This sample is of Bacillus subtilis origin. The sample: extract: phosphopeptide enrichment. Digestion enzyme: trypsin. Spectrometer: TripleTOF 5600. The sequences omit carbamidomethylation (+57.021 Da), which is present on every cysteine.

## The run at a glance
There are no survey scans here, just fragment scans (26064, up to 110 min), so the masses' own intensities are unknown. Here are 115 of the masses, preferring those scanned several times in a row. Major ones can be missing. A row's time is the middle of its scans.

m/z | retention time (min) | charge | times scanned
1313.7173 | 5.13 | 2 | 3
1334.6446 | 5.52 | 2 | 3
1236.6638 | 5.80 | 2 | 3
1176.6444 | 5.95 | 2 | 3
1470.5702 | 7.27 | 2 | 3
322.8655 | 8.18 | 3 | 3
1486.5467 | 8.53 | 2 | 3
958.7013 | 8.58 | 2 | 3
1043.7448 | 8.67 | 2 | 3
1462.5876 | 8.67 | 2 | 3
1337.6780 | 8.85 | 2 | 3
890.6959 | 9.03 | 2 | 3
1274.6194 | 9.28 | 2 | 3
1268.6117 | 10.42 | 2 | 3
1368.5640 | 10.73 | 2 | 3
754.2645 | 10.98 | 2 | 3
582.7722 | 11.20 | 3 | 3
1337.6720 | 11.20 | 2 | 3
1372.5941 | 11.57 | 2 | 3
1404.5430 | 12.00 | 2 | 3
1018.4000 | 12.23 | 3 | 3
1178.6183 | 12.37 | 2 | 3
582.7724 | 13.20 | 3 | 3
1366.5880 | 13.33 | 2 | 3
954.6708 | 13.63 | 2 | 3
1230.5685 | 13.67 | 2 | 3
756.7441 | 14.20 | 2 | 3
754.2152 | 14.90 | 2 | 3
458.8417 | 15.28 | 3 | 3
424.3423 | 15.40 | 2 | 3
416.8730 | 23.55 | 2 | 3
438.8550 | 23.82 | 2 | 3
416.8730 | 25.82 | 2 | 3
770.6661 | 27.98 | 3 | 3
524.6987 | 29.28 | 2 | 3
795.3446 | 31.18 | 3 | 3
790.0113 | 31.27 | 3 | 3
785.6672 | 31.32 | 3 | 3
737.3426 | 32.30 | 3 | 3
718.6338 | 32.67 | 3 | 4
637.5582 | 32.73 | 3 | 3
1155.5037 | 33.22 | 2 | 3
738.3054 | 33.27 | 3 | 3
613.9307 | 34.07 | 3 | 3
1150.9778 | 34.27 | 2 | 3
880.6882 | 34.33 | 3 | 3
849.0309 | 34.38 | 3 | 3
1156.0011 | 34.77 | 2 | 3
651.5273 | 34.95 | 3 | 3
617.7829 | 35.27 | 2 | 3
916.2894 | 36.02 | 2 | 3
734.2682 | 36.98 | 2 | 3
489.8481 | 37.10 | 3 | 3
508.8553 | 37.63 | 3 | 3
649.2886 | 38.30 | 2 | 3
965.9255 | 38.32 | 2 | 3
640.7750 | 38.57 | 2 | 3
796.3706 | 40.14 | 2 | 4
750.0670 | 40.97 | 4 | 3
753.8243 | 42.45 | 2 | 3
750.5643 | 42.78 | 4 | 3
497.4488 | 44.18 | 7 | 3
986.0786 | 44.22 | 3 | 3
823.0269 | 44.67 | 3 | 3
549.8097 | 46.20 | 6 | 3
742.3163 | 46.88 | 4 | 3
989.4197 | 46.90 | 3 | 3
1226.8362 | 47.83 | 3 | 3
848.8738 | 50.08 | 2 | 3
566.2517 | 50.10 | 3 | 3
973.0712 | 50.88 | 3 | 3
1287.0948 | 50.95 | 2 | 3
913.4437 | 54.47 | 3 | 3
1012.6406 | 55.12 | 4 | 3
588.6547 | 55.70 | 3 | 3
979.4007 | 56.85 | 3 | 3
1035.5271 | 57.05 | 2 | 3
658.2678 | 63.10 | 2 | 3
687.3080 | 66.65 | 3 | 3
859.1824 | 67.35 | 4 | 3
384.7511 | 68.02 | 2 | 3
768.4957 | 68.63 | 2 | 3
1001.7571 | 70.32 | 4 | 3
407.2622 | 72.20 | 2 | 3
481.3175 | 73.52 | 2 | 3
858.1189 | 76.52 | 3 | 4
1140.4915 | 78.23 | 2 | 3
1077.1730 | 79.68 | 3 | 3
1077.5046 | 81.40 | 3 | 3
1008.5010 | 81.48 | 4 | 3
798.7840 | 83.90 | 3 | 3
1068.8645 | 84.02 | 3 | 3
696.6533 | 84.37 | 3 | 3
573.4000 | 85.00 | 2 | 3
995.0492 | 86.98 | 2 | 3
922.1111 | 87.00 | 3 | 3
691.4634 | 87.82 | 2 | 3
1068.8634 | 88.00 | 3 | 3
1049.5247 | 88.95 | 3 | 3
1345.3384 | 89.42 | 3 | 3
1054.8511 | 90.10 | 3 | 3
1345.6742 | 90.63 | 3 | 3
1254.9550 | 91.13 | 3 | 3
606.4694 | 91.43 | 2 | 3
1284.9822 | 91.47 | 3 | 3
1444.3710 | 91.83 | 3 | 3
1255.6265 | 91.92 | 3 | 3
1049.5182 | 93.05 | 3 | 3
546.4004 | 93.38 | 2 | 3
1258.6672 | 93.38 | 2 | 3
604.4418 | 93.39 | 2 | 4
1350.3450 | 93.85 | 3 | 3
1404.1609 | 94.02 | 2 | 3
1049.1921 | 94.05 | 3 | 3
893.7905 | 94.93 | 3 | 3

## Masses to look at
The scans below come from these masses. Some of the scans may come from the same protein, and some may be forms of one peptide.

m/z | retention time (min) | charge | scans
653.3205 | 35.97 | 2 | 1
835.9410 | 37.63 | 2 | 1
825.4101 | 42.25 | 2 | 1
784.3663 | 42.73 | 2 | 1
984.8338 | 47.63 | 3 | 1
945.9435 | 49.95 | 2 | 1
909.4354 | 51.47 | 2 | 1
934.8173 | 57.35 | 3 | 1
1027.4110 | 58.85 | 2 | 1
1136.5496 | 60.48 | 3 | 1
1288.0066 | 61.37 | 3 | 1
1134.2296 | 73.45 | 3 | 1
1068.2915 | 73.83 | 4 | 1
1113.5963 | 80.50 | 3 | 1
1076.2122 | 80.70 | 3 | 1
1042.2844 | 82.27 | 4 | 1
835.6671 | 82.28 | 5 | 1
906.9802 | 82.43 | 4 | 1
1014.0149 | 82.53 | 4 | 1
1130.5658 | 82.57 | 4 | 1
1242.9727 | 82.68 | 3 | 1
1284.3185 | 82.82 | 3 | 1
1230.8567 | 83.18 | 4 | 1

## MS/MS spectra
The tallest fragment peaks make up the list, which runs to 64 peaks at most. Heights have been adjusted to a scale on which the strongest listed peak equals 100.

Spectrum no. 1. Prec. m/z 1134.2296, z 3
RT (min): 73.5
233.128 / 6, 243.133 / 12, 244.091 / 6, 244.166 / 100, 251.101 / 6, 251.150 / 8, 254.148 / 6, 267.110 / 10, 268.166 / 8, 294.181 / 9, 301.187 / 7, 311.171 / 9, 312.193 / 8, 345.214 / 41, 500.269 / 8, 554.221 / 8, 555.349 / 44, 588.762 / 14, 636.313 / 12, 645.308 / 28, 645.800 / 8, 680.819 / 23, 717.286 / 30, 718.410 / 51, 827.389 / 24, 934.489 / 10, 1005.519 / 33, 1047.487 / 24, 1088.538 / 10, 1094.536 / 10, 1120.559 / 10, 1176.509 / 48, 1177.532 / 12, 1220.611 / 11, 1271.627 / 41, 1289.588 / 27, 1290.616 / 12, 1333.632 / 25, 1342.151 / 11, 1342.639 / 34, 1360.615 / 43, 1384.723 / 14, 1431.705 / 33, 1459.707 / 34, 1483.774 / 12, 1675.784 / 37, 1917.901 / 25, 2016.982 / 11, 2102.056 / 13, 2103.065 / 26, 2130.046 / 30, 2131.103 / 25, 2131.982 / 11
Peptide: EDERSPLGYELAVTDIEVIHEATDYPITPK (confident)
Ion assignments: [(243.133, "internal EL"), (244.166, "y_2"), (251.150, "internal IH"), (267.110, "internal HE"), (268.166, "internal PLG"), (294.181, "internal PIT-H2O"), (312.193, "internal PIT"), (345.214, "y_3"), (555.349, "y_5"), (588.762, "b_10²⁺"), (636.313, "y_11²⁺"), (645.308, "b_11²⁺"), (680.819, "b_12²⁺"), (718.410, "y_6"), (827.389, "b_7"), (934.489, "y_8"), (1005.519, "y_9"), (1047.487, "b_9"), (1176.509, "b_10"), (1271.627, "y_11"), (1289.588, "b_11"), (1333.632, "b_24-NH3²⁺"), (1342.151, "b_24²⁺"), (1342.639, "b_12-H2O"), (1360.615, "b_12"), (1384.723, "y_12"), (1431.705, "a_13"), (1459.707, "b_13"), (1483.774, "y_13"), (1675.784, "b_15"), (1917.901, "b_17"), (2016.982, "b_18"), (2102.056, "a_19"), (2103.065, "a_19 iso1"), (2130.046, "b_19")]

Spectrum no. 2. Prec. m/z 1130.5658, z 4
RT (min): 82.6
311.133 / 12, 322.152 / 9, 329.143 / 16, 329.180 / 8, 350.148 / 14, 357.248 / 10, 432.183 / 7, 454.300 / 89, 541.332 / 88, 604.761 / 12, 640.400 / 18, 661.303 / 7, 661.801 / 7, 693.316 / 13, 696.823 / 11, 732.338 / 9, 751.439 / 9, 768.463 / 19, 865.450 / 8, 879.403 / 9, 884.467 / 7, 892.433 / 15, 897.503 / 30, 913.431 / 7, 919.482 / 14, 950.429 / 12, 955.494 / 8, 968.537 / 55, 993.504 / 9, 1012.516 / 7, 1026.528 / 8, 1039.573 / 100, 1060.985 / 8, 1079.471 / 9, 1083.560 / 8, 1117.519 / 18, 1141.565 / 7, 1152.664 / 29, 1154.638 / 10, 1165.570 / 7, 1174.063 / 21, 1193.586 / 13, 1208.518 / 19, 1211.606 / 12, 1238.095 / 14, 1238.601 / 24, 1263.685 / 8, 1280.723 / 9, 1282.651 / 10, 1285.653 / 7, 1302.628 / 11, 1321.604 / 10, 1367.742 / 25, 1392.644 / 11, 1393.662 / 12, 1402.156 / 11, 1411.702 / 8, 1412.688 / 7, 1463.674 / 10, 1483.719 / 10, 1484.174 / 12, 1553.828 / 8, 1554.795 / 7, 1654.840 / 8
Peptide: TNSFKDWAEELAAFSQSAHLLQQAEYWSQIAAEQVSPLPK (confident)
Ion assignments: [(311.133, "internal QAE-H2O"), (322.152, "internal YW-CO"), (329.143, "internal QAE"), (329.180, "internal SQI"), (350.148, "internal YW"), (357.248, "y_3"), (432.183, "b_4-H2O"), (454.300, "y_4"), (541.332, "y_5"), (604.761, "b_10²⁺"), (640.400, "y_6"), (661.303, "b_11²⁺"), (661.801, "b_11²⁺ iso1"), (693.316, "b_6"), (696.823, "b_12²⁺"), (732.338, "b_13²⁺"), (751.439, "y_7-NH3"), (768.463, "y_7"), (879.403, "b_7"), (897.503, "y_8"), (913.431, "b_16²⁺"), (950.429, "b_8"), (968.537, "y_9"), (1039.573, "y_10"), (1060.985, "b_19²⁺"), (1079.471, "b_9"), (1117.519, "b_20²⁺"), (1152.664, "y_11"), (1165.570, "b_21-NH3²⁺"), (1174.063, "b_21²⁺"), (1208.518, "b_10"), (1238.095, "b_22²⁺"), (1238.601, "b_22²⁺ iso1"), (1263.685, "y_12-NH3"), (1280.723, "y_12"), (1321.604, "b_11"), (1367.742, "y_13"), (1392.644, "b_12"), (1393.662, "b_25-NH3²⁺"), (1402.156, "b_25²⁺"), (1411.702, "y_25²⁺"), (1463.674, "b_13"), (1483.719, "b_26²⁺"), (1553.828, "y_14")]

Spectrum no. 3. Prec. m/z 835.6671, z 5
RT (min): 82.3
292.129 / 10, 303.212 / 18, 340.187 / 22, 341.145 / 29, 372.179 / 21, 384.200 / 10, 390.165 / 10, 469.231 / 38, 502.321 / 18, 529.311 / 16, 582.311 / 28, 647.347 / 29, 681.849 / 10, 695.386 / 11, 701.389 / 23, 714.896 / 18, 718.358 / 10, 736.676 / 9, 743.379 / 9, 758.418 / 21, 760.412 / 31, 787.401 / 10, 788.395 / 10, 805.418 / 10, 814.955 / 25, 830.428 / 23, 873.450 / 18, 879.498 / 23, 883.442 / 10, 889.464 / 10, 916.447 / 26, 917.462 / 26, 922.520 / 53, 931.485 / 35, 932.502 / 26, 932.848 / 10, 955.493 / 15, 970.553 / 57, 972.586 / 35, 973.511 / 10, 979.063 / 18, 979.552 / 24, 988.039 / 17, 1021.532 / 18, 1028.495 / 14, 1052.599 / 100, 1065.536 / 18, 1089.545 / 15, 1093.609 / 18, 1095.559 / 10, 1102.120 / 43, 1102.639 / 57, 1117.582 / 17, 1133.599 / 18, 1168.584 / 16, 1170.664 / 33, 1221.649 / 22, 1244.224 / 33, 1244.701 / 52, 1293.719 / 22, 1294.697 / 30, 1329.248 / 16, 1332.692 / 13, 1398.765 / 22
Peptide: LLAETGTTLHMVLHAVFHVFLSKISGQRDIVIGSVTAGR (fairly confident)
Ion assignments: [(384.200, "internal VFH"), (647.347, "y_7"), (714.896, "y_14²⁺"), (758.418, "y_15²⁺"), (814.955, "y_16²⁺"), (922.520, "y_18²⁺"), (970.553, "y_19-NH3²⁺"), (972.586, "y_10"), (979.063, "y_19²⁺"), (1052.599, "y_20²⁺"), (1093.609, "y_21-NH3²⁺"), (1102.120, "y_21²⁺"), (1168.584, "b_11"), (1170.664, "y_22²⁺"), (1293.719, "y_24²⁺"), (1329.248, "y_25²⁺")]

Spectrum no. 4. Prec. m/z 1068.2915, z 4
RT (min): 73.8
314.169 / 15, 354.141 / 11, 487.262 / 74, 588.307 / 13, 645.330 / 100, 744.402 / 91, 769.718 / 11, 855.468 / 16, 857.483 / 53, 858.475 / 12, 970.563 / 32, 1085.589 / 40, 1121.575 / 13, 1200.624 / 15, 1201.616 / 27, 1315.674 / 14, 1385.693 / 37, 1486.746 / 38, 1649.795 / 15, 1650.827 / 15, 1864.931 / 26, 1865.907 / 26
Peptide: LMAETDTTMYM(+15.99)FLLAAFNVLLSKYASQDDIIVGSPTAGR (doubtful); else LMAETDTTM(+15.99)YMFLLAAFNVLLSKYASQDDIIVGSPTAGR (doubtful); else LM(+15.99)AETDTTMYMFLLAAFNVLLSKYASQDDIIVGSPTAGR (doubtful)
Ion assignments under the best match: [(588.307, "y_6"), (645.330, "y_7"), (744.402, "y_8"), (857.483, "y_9"), (970.563, "y_10"), (1085.589, "y_11"), (1200.624, "y_12"), (1486.746, "y_15"), (1649.795, "y_16"), (1864.931, "y_18")]

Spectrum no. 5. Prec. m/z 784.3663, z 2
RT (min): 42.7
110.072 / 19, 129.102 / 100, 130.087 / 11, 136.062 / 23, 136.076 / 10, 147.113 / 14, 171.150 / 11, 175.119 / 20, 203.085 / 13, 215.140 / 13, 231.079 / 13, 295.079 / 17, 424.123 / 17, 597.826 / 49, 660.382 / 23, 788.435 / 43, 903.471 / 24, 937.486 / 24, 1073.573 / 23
Peptide: M(+15.99)M(+15.99)EAAVDQPAAFVR (confident)
Ion assignments: [(175.119, "y_1"), (231.079, "b_2-CH4SO"), (295.079, "b_2"), (424.123, "b_3"), (660.382, "y_6"), (788.435, "y_7"), (903.471, "y_8"), (1073.573, "y_10")]

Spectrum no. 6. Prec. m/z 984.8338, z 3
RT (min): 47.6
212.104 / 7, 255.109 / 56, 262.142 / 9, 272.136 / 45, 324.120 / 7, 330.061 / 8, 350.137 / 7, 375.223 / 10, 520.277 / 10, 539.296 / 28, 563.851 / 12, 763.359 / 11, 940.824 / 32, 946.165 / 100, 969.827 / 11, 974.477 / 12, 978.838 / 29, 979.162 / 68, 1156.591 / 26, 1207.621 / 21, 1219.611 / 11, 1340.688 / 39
Peptide: DRPAVTYNGQSWTYGELNAKANRLAR as its M+1 isotope (tentative)
Ion assignments: [(212.104, "b_4-NH3²⁺"), (255.109, "b_2-NH3"), (272.136, "b_2"), (350.137, "internal YGE"), (539.296, "b_5"), (563.851, "y_10²⁺"), (946.165, "y_25³⁺"), (974.477, "b_9"), (978.838, "p-NH3³⁺"), (1156.591, "y_20²⁺"), (1340.688, "y_24²⁺")]

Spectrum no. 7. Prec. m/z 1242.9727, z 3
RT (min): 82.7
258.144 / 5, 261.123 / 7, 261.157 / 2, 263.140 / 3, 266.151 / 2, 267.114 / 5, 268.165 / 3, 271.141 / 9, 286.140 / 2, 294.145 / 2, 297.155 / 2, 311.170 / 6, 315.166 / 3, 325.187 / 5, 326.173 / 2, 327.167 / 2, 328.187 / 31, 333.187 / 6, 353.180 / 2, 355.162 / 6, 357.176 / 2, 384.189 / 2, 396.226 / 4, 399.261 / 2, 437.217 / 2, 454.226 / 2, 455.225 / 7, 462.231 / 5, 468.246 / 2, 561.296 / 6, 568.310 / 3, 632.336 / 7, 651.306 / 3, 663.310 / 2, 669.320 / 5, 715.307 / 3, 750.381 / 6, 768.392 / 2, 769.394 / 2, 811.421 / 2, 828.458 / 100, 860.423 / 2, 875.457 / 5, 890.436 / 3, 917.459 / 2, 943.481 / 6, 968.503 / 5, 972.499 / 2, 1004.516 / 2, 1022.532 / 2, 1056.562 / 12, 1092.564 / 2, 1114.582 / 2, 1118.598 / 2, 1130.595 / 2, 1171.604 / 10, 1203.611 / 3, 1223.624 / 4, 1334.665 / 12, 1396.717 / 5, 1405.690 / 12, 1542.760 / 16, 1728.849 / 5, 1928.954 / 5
Peptide: VIDVGTGSGILSIAAAMLEAESVHAYDLDPVAVESAR (fairly confident)
Ion assignments: [(258.144, "internal VGT"), (268.165, "internal PVA"), (315.166, "internal VGTG"), (326.173, "internal LDP"), (328.187, "b_3"), (333.187, "y_3"), (462.231, "y_4"), (561.296, "y_5"), (632.336, "y_6"), (768.392, "b_9-H2O"), (811.421, "y_8-NH3"), (828.458, "y_8"), (943.481, "y_9"), (1056.562, "y_10"), (1171.604, "y_11"), (1334.665, "y_12"), (1405.690, "y_13"), (1542.760, "y_14"), (1728.849, "y_16"), (1928.954, "y_18")]

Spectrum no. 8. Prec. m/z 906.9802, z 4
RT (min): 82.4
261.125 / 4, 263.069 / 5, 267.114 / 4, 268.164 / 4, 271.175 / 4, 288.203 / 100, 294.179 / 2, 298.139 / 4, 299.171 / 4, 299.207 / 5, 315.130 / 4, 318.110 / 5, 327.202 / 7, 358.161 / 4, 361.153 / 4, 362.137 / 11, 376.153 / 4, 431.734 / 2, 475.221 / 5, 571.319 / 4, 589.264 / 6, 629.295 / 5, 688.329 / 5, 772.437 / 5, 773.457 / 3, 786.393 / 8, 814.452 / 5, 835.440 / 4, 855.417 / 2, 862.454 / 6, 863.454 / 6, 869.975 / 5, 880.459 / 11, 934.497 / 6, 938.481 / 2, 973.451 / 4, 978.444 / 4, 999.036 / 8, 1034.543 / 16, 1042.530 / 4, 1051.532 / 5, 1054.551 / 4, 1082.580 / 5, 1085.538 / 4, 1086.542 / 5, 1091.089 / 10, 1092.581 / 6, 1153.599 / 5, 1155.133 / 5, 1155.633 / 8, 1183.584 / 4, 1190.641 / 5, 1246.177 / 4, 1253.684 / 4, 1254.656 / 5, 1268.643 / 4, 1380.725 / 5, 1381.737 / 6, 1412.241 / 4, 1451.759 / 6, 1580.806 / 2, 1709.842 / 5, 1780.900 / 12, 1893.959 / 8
Peptide: GGVIM(+15.99)DVINAEQAKIAEEAGAVAVMALERVPADIR as its M+2 isotope (leaning); else GGVIM(+15.99)DVIN(+0.98)AEQAKIAEEAGAVAVMALERVPADIR as its M+1 isotope (doubtful)
Ion assignments under the best match: [(261.125, "internal IM(+15.99)"), (263.069, "internal M(+15.99)D"), (268.164, "internal VPA"), (271.175, "y_2-NH3"), (288.203, "y_2"), (299.171, "internal INA"), (299.207, "a_4"), (315.130, "internal NAE"), (327.202, "b_4"), (362.137, "internal M(+15.99)DV"), (376.153, "internal IM(+15.99)D"), (475.221, "internal VIM(+15.99)D"), (571.319, "y_5"), (589.264, "b_6"), (688.329, "b_7"), (869.975, "y_17²⁺"), (934.497, "y_18²⁺"), (999.036, "y_19²⁺"), (1034.543, "y_20²⁺"), (1042.530, "b_21²⁺"), (1082.580, "y_21-NH3²⁺"), (1091.089, "y_21²⁺"), (1155.133, "y_22²⁺"), (1155.633, "y_22²⁺ iso1"), (1190.641, "y_23²⁺"), (1246.177, "y_24-NH3²⁺")]

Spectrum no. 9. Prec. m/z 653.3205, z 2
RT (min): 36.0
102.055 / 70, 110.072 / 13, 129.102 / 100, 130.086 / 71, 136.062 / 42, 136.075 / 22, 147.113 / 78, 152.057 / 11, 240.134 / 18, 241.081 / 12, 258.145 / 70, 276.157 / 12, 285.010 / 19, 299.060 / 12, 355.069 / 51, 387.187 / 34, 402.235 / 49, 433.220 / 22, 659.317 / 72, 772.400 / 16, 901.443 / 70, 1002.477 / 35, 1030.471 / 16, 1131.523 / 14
Peptide: RFEPELEEEK (confident)
Ion assignments: [(102.055, "E immonium"), (129.102, "y_1-H2O"), (130.086, "y_1-NH3"), (147.113, "y_1"), (258.145, "y_2-H2O"), (276.157, "y_2"), (387.187, "y_3-H2O"), (433.220, "b_3"), (659.317, "b_5"), (772.400, "b_6"), (901.443, "b_7"), (1002.477, "y_8"), (1131.523, "y_9-H2O")]

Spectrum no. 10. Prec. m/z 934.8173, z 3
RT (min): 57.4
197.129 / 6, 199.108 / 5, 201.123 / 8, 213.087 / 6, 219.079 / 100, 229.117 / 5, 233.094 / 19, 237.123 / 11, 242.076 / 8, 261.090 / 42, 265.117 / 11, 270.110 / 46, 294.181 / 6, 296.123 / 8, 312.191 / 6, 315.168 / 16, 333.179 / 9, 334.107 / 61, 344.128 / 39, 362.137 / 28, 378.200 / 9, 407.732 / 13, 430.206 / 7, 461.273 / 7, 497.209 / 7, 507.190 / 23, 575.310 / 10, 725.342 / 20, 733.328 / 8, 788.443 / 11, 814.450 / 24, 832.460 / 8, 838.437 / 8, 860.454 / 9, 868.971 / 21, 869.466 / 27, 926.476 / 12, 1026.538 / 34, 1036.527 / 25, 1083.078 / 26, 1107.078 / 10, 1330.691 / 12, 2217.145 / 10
Peptide: METYILSLDQGTTSSRAILFNKEGK (fairly confident)
Ion assignments: [(233.094, "a_2"), (261.090, "b_2"), (315.168, "y_3-H2O"), (333.179, "y_3"), (344.128, "b_3-H2O"), (362.137, "b_3"), (378.200, "internal TYI"), (461.273, "y_4"), (507.190, "b_4-H2O"), (575.310, "y_5"), (860.454, "y_16-NH3²⁺"), (868.971, "y_16²⁺"), (869.466, "y_16²⁺ iso1"), (926.476, "y_17²⁺"), (1026.538, "y_19²⁺"), (1083.078, "y_20²⁺")]

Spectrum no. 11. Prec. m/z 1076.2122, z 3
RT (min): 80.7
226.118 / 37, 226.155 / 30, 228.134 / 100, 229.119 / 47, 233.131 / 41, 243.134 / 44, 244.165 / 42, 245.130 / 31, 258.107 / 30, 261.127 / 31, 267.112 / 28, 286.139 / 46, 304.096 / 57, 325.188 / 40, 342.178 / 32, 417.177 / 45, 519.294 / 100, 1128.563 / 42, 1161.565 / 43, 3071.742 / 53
Peptide: unknown

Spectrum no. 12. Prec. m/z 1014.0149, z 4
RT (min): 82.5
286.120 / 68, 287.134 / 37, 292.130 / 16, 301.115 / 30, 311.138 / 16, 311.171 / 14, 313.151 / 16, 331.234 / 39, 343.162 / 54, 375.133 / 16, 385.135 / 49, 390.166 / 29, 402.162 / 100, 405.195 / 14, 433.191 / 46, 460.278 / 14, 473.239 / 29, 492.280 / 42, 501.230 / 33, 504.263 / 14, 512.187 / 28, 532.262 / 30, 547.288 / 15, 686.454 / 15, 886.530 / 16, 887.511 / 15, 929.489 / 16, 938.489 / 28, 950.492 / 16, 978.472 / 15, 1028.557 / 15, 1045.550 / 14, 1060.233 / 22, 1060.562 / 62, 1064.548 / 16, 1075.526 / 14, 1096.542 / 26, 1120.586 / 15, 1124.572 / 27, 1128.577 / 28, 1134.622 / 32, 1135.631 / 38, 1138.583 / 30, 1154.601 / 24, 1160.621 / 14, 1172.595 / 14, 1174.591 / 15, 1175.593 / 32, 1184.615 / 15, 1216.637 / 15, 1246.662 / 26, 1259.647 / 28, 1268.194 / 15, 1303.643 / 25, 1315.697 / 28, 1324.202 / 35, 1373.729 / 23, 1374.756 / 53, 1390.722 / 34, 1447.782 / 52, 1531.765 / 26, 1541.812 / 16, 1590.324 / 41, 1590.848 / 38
Peptide: TNADVQDMPGMFVNTLALRMEAKEQQTFAELLELAK (fairly confident)
Ion assignments: [(286.120, "internal MPG"), (287.134, "b_3"), (301.115, "internal NAD"), (331.234, "y_3"), (343.162, "internal DVQ"), (375.133, "internal QDM"), (385.135, "b_4-NH3"), (402.162, "b_4"), (433.191, "internal PGMF"), (460.278, "y_4"), (473.239, "a_5"), (501.230, "b_5"), (532.262, "internal PGMFV"), (686.454, "y_6"), (886.530, "y_8"), (1060.233, "y_28³⁺"), (1060.562, "y_28³⁺ iso1"), (1134.622, "y_10"), (1135.631, "y_10 iso1"), (1315.697, "y_23-NH3²⁺"), (1324.202, "y_23²⁺"), (1373.729, "y_24²⁺")]

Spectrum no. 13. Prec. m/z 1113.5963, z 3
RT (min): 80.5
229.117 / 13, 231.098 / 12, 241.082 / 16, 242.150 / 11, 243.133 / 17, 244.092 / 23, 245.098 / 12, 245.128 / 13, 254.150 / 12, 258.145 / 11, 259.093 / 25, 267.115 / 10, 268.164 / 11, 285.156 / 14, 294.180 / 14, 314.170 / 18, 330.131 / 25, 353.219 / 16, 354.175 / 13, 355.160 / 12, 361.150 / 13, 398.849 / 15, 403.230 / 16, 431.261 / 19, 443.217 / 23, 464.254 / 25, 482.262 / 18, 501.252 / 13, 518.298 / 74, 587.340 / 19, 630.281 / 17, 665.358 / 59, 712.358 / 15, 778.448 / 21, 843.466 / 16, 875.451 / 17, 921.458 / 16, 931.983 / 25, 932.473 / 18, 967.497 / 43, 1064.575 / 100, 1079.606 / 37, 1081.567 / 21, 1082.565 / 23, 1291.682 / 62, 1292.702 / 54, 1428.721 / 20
Peptide: LAEEVTSLVHGREALEQAINISQALFSGNIK as its M+1 isotope (tentative); else LAEEVTSLVHGREALEQAIN(+0.98)ISQALFSGNIK (doubtful)
Ion assignments under the best match: [(229.117, "internal EV"), (231.098, "internal EE-CO"), (241.082, "internal EE-H2O"), (243.133, "internal LE"), (259.093, "internal EE"), (285.156, "internal GNI"), (314.170, "b_3"), (330.131, "internal AEE"), (431.261, "y_4"), (443.217, "b_4"), (518.298, "y_5"), (665.358, "y_6"), (712.358, "b_7-H2O"), (778.448, "y_7"), (931.983, "b_17²⁺"), (967.497, "b_18²⁺"), (1064.575, "y_10"), (1291.682, "y_12"), (1292.702, "b_12")]

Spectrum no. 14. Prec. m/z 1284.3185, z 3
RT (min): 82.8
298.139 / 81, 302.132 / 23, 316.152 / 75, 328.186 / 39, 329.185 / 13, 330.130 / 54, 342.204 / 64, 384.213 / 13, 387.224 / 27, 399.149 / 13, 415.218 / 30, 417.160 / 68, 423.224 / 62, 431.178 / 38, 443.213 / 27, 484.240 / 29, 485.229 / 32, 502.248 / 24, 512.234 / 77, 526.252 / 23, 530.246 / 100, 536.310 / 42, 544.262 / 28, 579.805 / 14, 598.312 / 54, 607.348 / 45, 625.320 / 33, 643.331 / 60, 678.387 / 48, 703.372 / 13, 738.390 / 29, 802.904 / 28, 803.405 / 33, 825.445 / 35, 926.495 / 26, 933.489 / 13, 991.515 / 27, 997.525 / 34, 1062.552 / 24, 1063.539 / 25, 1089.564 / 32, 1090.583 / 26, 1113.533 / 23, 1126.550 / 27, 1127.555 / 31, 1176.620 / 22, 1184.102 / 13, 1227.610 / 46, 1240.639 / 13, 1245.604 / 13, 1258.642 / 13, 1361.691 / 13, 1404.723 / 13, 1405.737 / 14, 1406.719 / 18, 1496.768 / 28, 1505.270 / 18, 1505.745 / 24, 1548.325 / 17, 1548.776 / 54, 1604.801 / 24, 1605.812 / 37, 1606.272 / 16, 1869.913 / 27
Peptide: LSDVDLLSSAETAALLEERHMTQITEATFAALFEK (fairly confident)
Ion assignments: [(298.139, "b_3-H2O"), (302.132, "internal SDV"), (316.152, "b_3"), (328.186, "internal VDL"), (330.130, "internal DVD"), (342.204, "internal DLL"), (387.224, "a_4"), (415.218, "b_4"), (417.160, "internal SDVD"), (423.224, "y_3"), (443.213, "internal DVDL"), (502.248, "a_5"), (512.234, "b_5-H2O"), (526.252, "internal RHMT"), (530.246, "b_5"), (536.310, "y_4"), (607.348, "y_5"), (625.320, "b_6-H2O"), (643.331, "b_6"), (678.387, "y_6"), (738.390, "b_7-H2O"), (825.445, "y_7"), (926.495, "y_8"), (997.525, "y_9"), (1126.550, "y_19²⁺"), (1227.610, "y_11"), (1604.801, "y_29²⁺")]

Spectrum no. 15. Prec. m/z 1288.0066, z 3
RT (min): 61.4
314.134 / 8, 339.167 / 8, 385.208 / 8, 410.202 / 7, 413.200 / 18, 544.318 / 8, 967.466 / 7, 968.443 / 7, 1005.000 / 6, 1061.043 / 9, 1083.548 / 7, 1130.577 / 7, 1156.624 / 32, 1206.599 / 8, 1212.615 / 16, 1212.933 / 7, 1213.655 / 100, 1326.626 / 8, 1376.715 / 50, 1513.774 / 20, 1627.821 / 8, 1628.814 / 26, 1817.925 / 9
Peptide: IIPTDVIAFRKMYGHTEFINHYGPTEATIGAIAGR as its M+2 isotope (doubtful); else IIPTDVLAFRKMYGHTEFINHYGPTEATIGAIAGR as its M+2 isotope (doubtful)
Ion assignments under the best match: [(314.134, "internal PTD"), (413.200, "internal PTDV"), (544.318, "y_6"), (1156.624, "y_12"), (1213.655, "y_13"), (1376.715, "y_14"), (1513.774, "y_15"), (1627.821, "y_16"), (1628.814, "y_16 iso1")]

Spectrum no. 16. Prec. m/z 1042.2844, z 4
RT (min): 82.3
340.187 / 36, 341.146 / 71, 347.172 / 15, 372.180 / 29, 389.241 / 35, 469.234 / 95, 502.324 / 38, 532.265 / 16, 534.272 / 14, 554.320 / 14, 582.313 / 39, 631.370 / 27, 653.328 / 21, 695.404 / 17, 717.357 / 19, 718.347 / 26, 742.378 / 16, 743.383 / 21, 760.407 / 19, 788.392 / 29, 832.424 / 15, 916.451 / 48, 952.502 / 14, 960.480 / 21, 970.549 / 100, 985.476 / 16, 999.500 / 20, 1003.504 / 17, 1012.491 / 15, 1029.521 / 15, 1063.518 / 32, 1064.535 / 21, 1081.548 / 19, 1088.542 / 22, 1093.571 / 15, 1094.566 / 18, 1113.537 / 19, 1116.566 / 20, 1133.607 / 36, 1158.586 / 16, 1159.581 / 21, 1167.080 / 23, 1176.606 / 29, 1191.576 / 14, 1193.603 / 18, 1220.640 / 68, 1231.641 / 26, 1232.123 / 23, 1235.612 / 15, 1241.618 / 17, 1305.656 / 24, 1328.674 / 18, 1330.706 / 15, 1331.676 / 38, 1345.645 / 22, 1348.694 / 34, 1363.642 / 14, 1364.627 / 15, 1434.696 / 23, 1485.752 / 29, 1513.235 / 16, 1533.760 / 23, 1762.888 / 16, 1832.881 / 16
Peptide: TAPAGDKTFAQFLEEVKTASLQAFEHQSYPLEELIEK (fairly confident)
Ion assignments: [(340.187, "internal PLE"), (341.146, "internal PAGD"), (347.172, "internal FAQ"), (372.180, "internal LEE"), (389.241, "y_3"), (502.324, "y_4"), (582.313, "internal PLEEL"), (631.370, "y_5"), (742.378, "b_8"), (743.383, "y_12²⁺"), (760.407, "y_6"), (960.480, "b_10"), (970.549, "y_8"), (1003.504, "b_19²⁺"), (1088.542, "b_11"), (1094.566, "b_21-H2O²⁺"), (1116.566, "y_19²⁺"), (1133.607, "y_9"), (1158.586, "b_22-H2O²⁺"), (1167.080, "y_20²⁺"), (1220.640, "y_10"), (1235.612, "b_12"), (1330.706, "y_11-H2O"), (1331.676, "b_13-NH3"), (1348.694, "b_13"), (1485.752, "y_12"), (1832.881, "y_15")]

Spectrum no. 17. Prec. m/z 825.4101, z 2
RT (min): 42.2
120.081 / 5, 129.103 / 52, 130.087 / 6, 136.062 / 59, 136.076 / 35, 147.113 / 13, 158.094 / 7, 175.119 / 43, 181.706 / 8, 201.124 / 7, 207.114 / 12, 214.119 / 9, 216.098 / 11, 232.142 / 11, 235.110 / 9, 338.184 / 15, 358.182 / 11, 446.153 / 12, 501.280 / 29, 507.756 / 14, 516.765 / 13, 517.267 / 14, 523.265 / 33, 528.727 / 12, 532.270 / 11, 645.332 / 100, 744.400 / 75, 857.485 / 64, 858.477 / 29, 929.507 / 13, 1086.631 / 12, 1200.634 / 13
Peptide: YASQDDIIVGSPTAGR (confident)
Ion assignments: [(136.076, "Y immonium"), (158.094, "y_1-NH3"), (175.119, "y_1"), (207.114, "a_2"), (216.098, "internal SQ"), (232.142, "y_2"), (235.110, "b_2"), (446.153, "internal SQDD"), (501.280, "y_5"), (645.332, "y_7"), (744.400, "y_8"), (857.485, "y_9"), (1200.634, "y_12")]

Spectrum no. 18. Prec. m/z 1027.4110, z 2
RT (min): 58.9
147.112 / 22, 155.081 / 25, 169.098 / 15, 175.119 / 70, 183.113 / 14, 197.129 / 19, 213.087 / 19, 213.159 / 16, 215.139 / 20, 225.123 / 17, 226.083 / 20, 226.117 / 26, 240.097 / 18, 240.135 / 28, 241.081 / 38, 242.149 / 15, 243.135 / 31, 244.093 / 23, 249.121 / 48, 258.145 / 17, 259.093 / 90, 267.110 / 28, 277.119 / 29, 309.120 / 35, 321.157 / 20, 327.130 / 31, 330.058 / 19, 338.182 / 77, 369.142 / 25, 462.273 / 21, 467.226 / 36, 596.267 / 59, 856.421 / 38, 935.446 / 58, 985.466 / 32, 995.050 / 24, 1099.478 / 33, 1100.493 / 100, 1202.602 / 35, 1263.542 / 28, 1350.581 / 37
Peptide: ENTEDDSYDEFLEEYR (confident)
Ion assignments: [(175.119, "y_1"), (215.139, "internal LE-CO"), (225.123, "internal LE-H2O"), (226.083, "b_2-H2O"), (241.081, "internal EE-H2O"), (243.135, "internal LE"), (244.093, "b_2"), (259.093, "internal EE"), (277.119, "internal EF"), (321.157, "y_2-NH3"), (327.130, "b_3-H2O"), (338.182, "y_2"), (467.226, "y_3"), (596.267, "y_4"), (856.421, "y_6"), (985.466, "y_7"), (1100.493, "y_8"), (1263.542, "y_9"), (1350.581, "y_10")]

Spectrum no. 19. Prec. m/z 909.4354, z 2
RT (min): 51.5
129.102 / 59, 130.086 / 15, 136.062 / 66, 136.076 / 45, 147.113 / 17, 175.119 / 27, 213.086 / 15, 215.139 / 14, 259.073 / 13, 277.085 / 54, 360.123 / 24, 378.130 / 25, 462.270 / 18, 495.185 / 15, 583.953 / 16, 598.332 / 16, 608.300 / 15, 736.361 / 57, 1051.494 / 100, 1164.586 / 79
Peptide: M(+15.99)ETYILSLDQGTTSSR (fairly confident)
Ion assignments: [(136.076, "Y immonium"), (175.119, "y_1"), (213.086, "b_2-CH4SO"), (259.073, "b_2-H2O"), (277.085, "b_2"), (360.123, "b_3-H2O"), (378.130, "b_3"), (608.300, "y_6"), (736.361, "y_7"), (1051.494, "y_10"), (1164.586, "y_11")]

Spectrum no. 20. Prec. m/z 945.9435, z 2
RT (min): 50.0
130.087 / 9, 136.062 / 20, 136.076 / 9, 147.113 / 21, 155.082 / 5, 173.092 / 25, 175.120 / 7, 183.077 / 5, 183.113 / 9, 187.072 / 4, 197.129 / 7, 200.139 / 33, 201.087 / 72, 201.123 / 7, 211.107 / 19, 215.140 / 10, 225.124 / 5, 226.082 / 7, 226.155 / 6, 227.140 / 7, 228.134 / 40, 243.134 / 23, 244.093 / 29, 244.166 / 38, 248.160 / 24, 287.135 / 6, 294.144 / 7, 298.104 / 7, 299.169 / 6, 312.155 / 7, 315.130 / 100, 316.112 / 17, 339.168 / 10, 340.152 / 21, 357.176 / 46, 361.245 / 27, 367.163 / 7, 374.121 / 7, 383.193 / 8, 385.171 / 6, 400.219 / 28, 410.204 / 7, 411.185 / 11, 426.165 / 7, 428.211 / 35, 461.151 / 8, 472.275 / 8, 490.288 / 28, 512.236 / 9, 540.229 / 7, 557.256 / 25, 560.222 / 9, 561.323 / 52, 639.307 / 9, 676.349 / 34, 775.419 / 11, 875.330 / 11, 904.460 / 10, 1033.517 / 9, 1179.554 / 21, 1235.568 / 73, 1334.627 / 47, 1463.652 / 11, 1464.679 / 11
Peptide: AENLEVSDEEVDAELTK (confident)
Ion assignments: [(130.087, "y_1-NH3"), (147.113, "y_1"), (173.092, "a_2"), (183.077, "b_2-H2O"), (187.072, "internal DA"), (197.129, "internal LT-H2O"), (200.139, "internal NL-CO"), (201.087, "b_2"), (215.140, "internal LT"), (225.124, "internal LE-H2O"), (226.082, "internal EN-H2O"), (228.134, "internal NL"), (243.134, "internal LE"), (244.093, "internal EN"), (248.160, "y_2"), (287.135, "a_3"), (298.104, "b_3-NH3"), (315.130, "b_3"), (316.112, "internal DAE"), (339.168, "internal ENL-H2O"), (357.176, "internal ENL"), (361.245, "y_3"), (374.121, "internal DEE"), (400.219, "a_4"), (410.204, "b_4-H2O"), (411.185, "b_4-NH3"), (428.211, "b_4"), (461.151, "internal SDEE"), (472.275, "y_4-H2O"), (490.288, "y_4"), (540.229, "b_5-NH3"), (557.256, "b_5"), (561.323, "y_5"), (639.307, "b_6-NH3"), (676.349, "y_6"), (775.419, "y_7"), (904.460, "y_8"), (1033.517, "y_9"), (1235.568, "y_11"), (1334.627, "y_12")]

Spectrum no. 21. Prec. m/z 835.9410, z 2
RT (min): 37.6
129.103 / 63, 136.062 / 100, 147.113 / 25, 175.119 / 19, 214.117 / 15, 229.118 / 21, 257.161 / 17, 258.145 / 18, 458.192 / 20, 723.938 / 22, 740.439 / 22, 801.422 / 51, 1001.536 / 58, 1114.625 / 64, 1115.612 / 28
Peptide: VEDNVLTVARPSDQK (fairly confident)
Ion assignments: [(129.103, "y_1-H2O"), (147.113, "y_1"), (214.117, "internal NV"), (229.118, "b_2"), (257.161, "y_2-H2O"), (258.145, "y_2-NH3"), (458.192, "b_4"), (801.422, "y_7"), (1001.536, "y_9"), (1114.625, "y_10")]

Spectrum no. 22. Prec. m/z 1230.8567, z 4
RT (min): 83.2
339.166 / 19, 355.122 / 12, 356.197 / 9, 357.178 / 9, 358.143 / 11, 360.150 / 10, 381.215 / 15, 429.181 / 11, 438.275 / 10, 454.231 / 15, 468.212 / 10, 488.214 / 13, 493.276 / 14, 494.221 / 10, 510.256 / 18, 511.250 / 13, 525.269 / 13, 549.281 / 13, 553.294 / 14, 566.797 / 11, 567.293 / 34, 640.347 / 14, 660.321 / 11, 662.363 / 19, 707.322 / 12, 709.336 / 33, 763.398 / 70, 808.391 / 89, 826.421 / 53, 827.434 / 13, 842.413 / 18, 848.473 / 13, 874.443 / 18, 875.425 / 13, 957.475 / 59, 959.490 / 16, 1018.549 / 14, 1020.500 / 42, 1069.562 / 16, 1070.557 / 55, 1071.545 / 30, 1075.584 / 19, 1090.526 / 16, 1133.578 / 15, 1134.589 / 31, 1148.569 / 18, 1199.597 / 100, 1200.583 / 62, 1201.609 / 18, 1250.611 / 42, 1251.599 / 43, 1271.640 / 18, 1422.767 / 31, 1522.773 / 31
Peptide: HLIEFWMIEPEMAFVEFEENLQVQENYVSFIVQSVLKNCK as its M+3 isotope (leaning); else HLIEFWMIEPEMAFVEFEEN(+0.98)LQVQENYVSFIVQSVLKNCK as its M+2 isotope (doubtful); else HLIEFWMIEPEMAFVEFEENLQVQEN(+0.98)YVSFIVQSVLKNCK as its M+2 isotope (doubtful)
Ion assignments under the best match: [(339.166, "internal ENL-H2O"), (357.178, "internal ENL"), (358.143, "internal PEM"), (381.215, "y_6²⁺"), (429.181, "internal PEMA"), (493.276, "b_4"), (549.281, "y_4"), (640.347, "b_5"), (662.363, "y_5"), (826.421, "b_6"), (848.473, "y_7"), (957.475, "b_7"), (959.490, "y_8-NH3"), (1069.562, "y_18-NH3²⁺"), (1070.557, "b_8"), (1075.584, "y_9"), (1133.578, "y_19-NH3²⁺"), (1199.597, "b_9"), (1422.767, "y_12"), (1522.773, "y_25²⁺")]

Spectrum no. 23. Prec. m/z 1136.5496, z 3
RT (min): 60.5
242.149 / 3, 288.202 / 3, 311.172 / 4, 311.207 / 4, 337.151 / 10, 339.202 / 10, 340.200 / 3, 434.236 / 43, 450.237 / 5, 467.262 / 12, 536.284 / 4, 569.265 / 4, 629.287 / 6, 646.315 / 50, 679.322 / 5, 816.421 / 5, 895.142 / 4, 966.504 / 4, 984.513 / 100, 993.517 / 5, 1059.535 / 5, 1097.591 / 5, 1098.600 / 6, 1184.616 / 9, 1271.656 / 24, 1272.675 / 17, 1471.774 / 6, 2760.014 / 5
Peptide: SY(+79.97)QPQSQQQSVQPQLQSISSLPAGIPDGTTR as its M+1 isotope (doubtful); else S(+79.97)YQPQSQQQSVQPQLQSISSLPAGIPDGTTR as its M+1 isotope (doubtful); else SYQPQS(+79.97)QQQSVQPQLQSISSLPAGIPDGTTR as its M+1 isotope (doubtful); else SYQPQSQQQS(+79.97)VQPQLQSISSLPAGIPDGTTR as its M+1 isotope (doubtful)
Ion assignments under the best match: [(242.149, "internal QL"), (339.202, "internal PQL"), (434.236, "y_4"), (467.262, "internal QPQL"), (569.265, "internal PQSQQ"), (629.287, "y_6-NH3"), (646.315, "y_6"), (816.421, "y_8"), (966.504, "y_10-H2O"), (984.513, "y_10"), (1097.591, "y_11"), (1098.600, "y_11 iso1"), (1184.616, "y_12"), (1271.656, "y_13"), (1471.774, "y_15")]

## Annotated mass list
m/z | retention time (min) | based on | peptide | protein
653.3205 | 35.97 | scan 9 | RFEPELEEEK | glpK
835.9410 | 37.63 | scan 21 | VEDNVLTVARPSDQK | rplF
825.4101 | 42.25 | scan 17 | YASQDDIIVGSPTAGR | srfAB
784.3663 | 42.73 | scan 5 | M(+15.99)M(+15.99)EAAVDQPAAFVR | srfAB
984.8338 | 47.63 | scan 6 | DRPAVTYNGQSWTYGELNAKANRLAR as its M+1 isotope (uncertain) | srfAB (or a close relative), if the peptide is right
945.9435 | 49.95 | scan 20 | AENLEVSDEEVDAELTK | tig
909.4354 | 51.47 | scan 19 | M(+15.99)ETYILSLDQGTTSSR | glpK
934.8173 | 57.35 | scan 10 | METYILSLDQGTTSSRAILFNKEGK | glpK
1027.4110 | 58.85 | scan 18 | ENTEDDSYDEFLEEYR | htpG
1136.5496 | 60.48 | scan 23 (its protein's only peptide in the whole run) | SY(+79.97)QPQSQQQSVQPQLQSISSLPAGIPDGTTR as its M+1 isotope (site uncertain) | rok (rests on one peptide)
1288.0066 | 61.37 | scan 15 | IIPTDVIAFRKMYGHTEFINHYGPTEATIGAIAGR as its M+2 isotope (only a guess) | srfAB, if the peptide is right
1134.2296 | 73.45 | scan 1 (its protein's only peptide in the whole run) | EDERSPLGYELAVTDIEVIHEATDYPITPK | asnS (rests on one peptide)
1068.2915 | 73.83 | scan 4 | LMAETDTTMYM(+15.99)FLLAAFNVLLSKYASQDDIIVGSPTAGR (site uncertain) | srfAB
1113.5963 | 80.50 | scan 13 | LAEEVTSLVHGREALEQAINISQALFSGNIK as its M+1 isotope (uncertain) | tyrS1
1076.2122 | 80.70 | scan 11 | unlabelled | -
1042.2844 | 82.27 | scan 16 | TAPAGDKTFAQFLEEVKTASLQAFEHQSYPLEELIEK | srfAB
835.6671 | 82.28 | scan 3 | LLAETGTTLHMVLHAVFHVFLSKISGQRDIVIGSVTAGR | srfAB
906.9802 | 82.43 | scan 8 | GGVIM(+15.99)DVINAEQAKIAEEAGAVAVMALERVPADIR as its M+2 isotope (uncertain) | pdxS
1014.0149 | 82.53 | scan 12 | TNADVQDMPGMFVNTLALRMEAKEQQTFAELLELAK | srfAB
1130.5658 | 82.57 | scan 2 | TNSFKDWAEELAAFSQSAHLLQQAEYWSQIAAEQVSPLPK | srfAB
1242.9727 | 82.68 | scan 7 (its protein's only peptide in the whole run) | VIDVGTGSGILSIAAAMLEAESVHAYDLDPVAVESAR | prmA (rests on one peptide)
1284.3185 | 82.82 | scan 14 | LSDVDLLSSAETAALLEERHMTQITEATFAALFEK | srfAB
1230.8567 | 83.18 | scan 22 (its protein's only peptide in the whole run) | HLIEFWMIEPEMAFVEFEENLQVQENYVSFIVQSVLKNCK as its M+3 isotope (uncertain) | asnS (rests on one peptide)

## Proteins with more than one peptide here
- Scans 1 and 22: 2 peptides of Asparagine--tRNA ligase (asnS, P39772). These scans cover residues 77-106 and 215-254 of its 430 residues.
- Scans 2, 3, 4, 5, 12, 14, 16 and 17: 8 peptides of Surfactin synthase subunit 2 (srfAB, Q04747). These scans cover residues 424-437, 1279-1317, 1337-1373, 1470-1504, 2321-2395 and 3286-3325 of its 3583 residues. Scans 6 and 15 may belong here too.
- Scans 9, 10 and 19: 3 peptides of Glycerol kinase (glpK, P18157). These scans cover residues 1-25 and 468-477 of its 496 residues.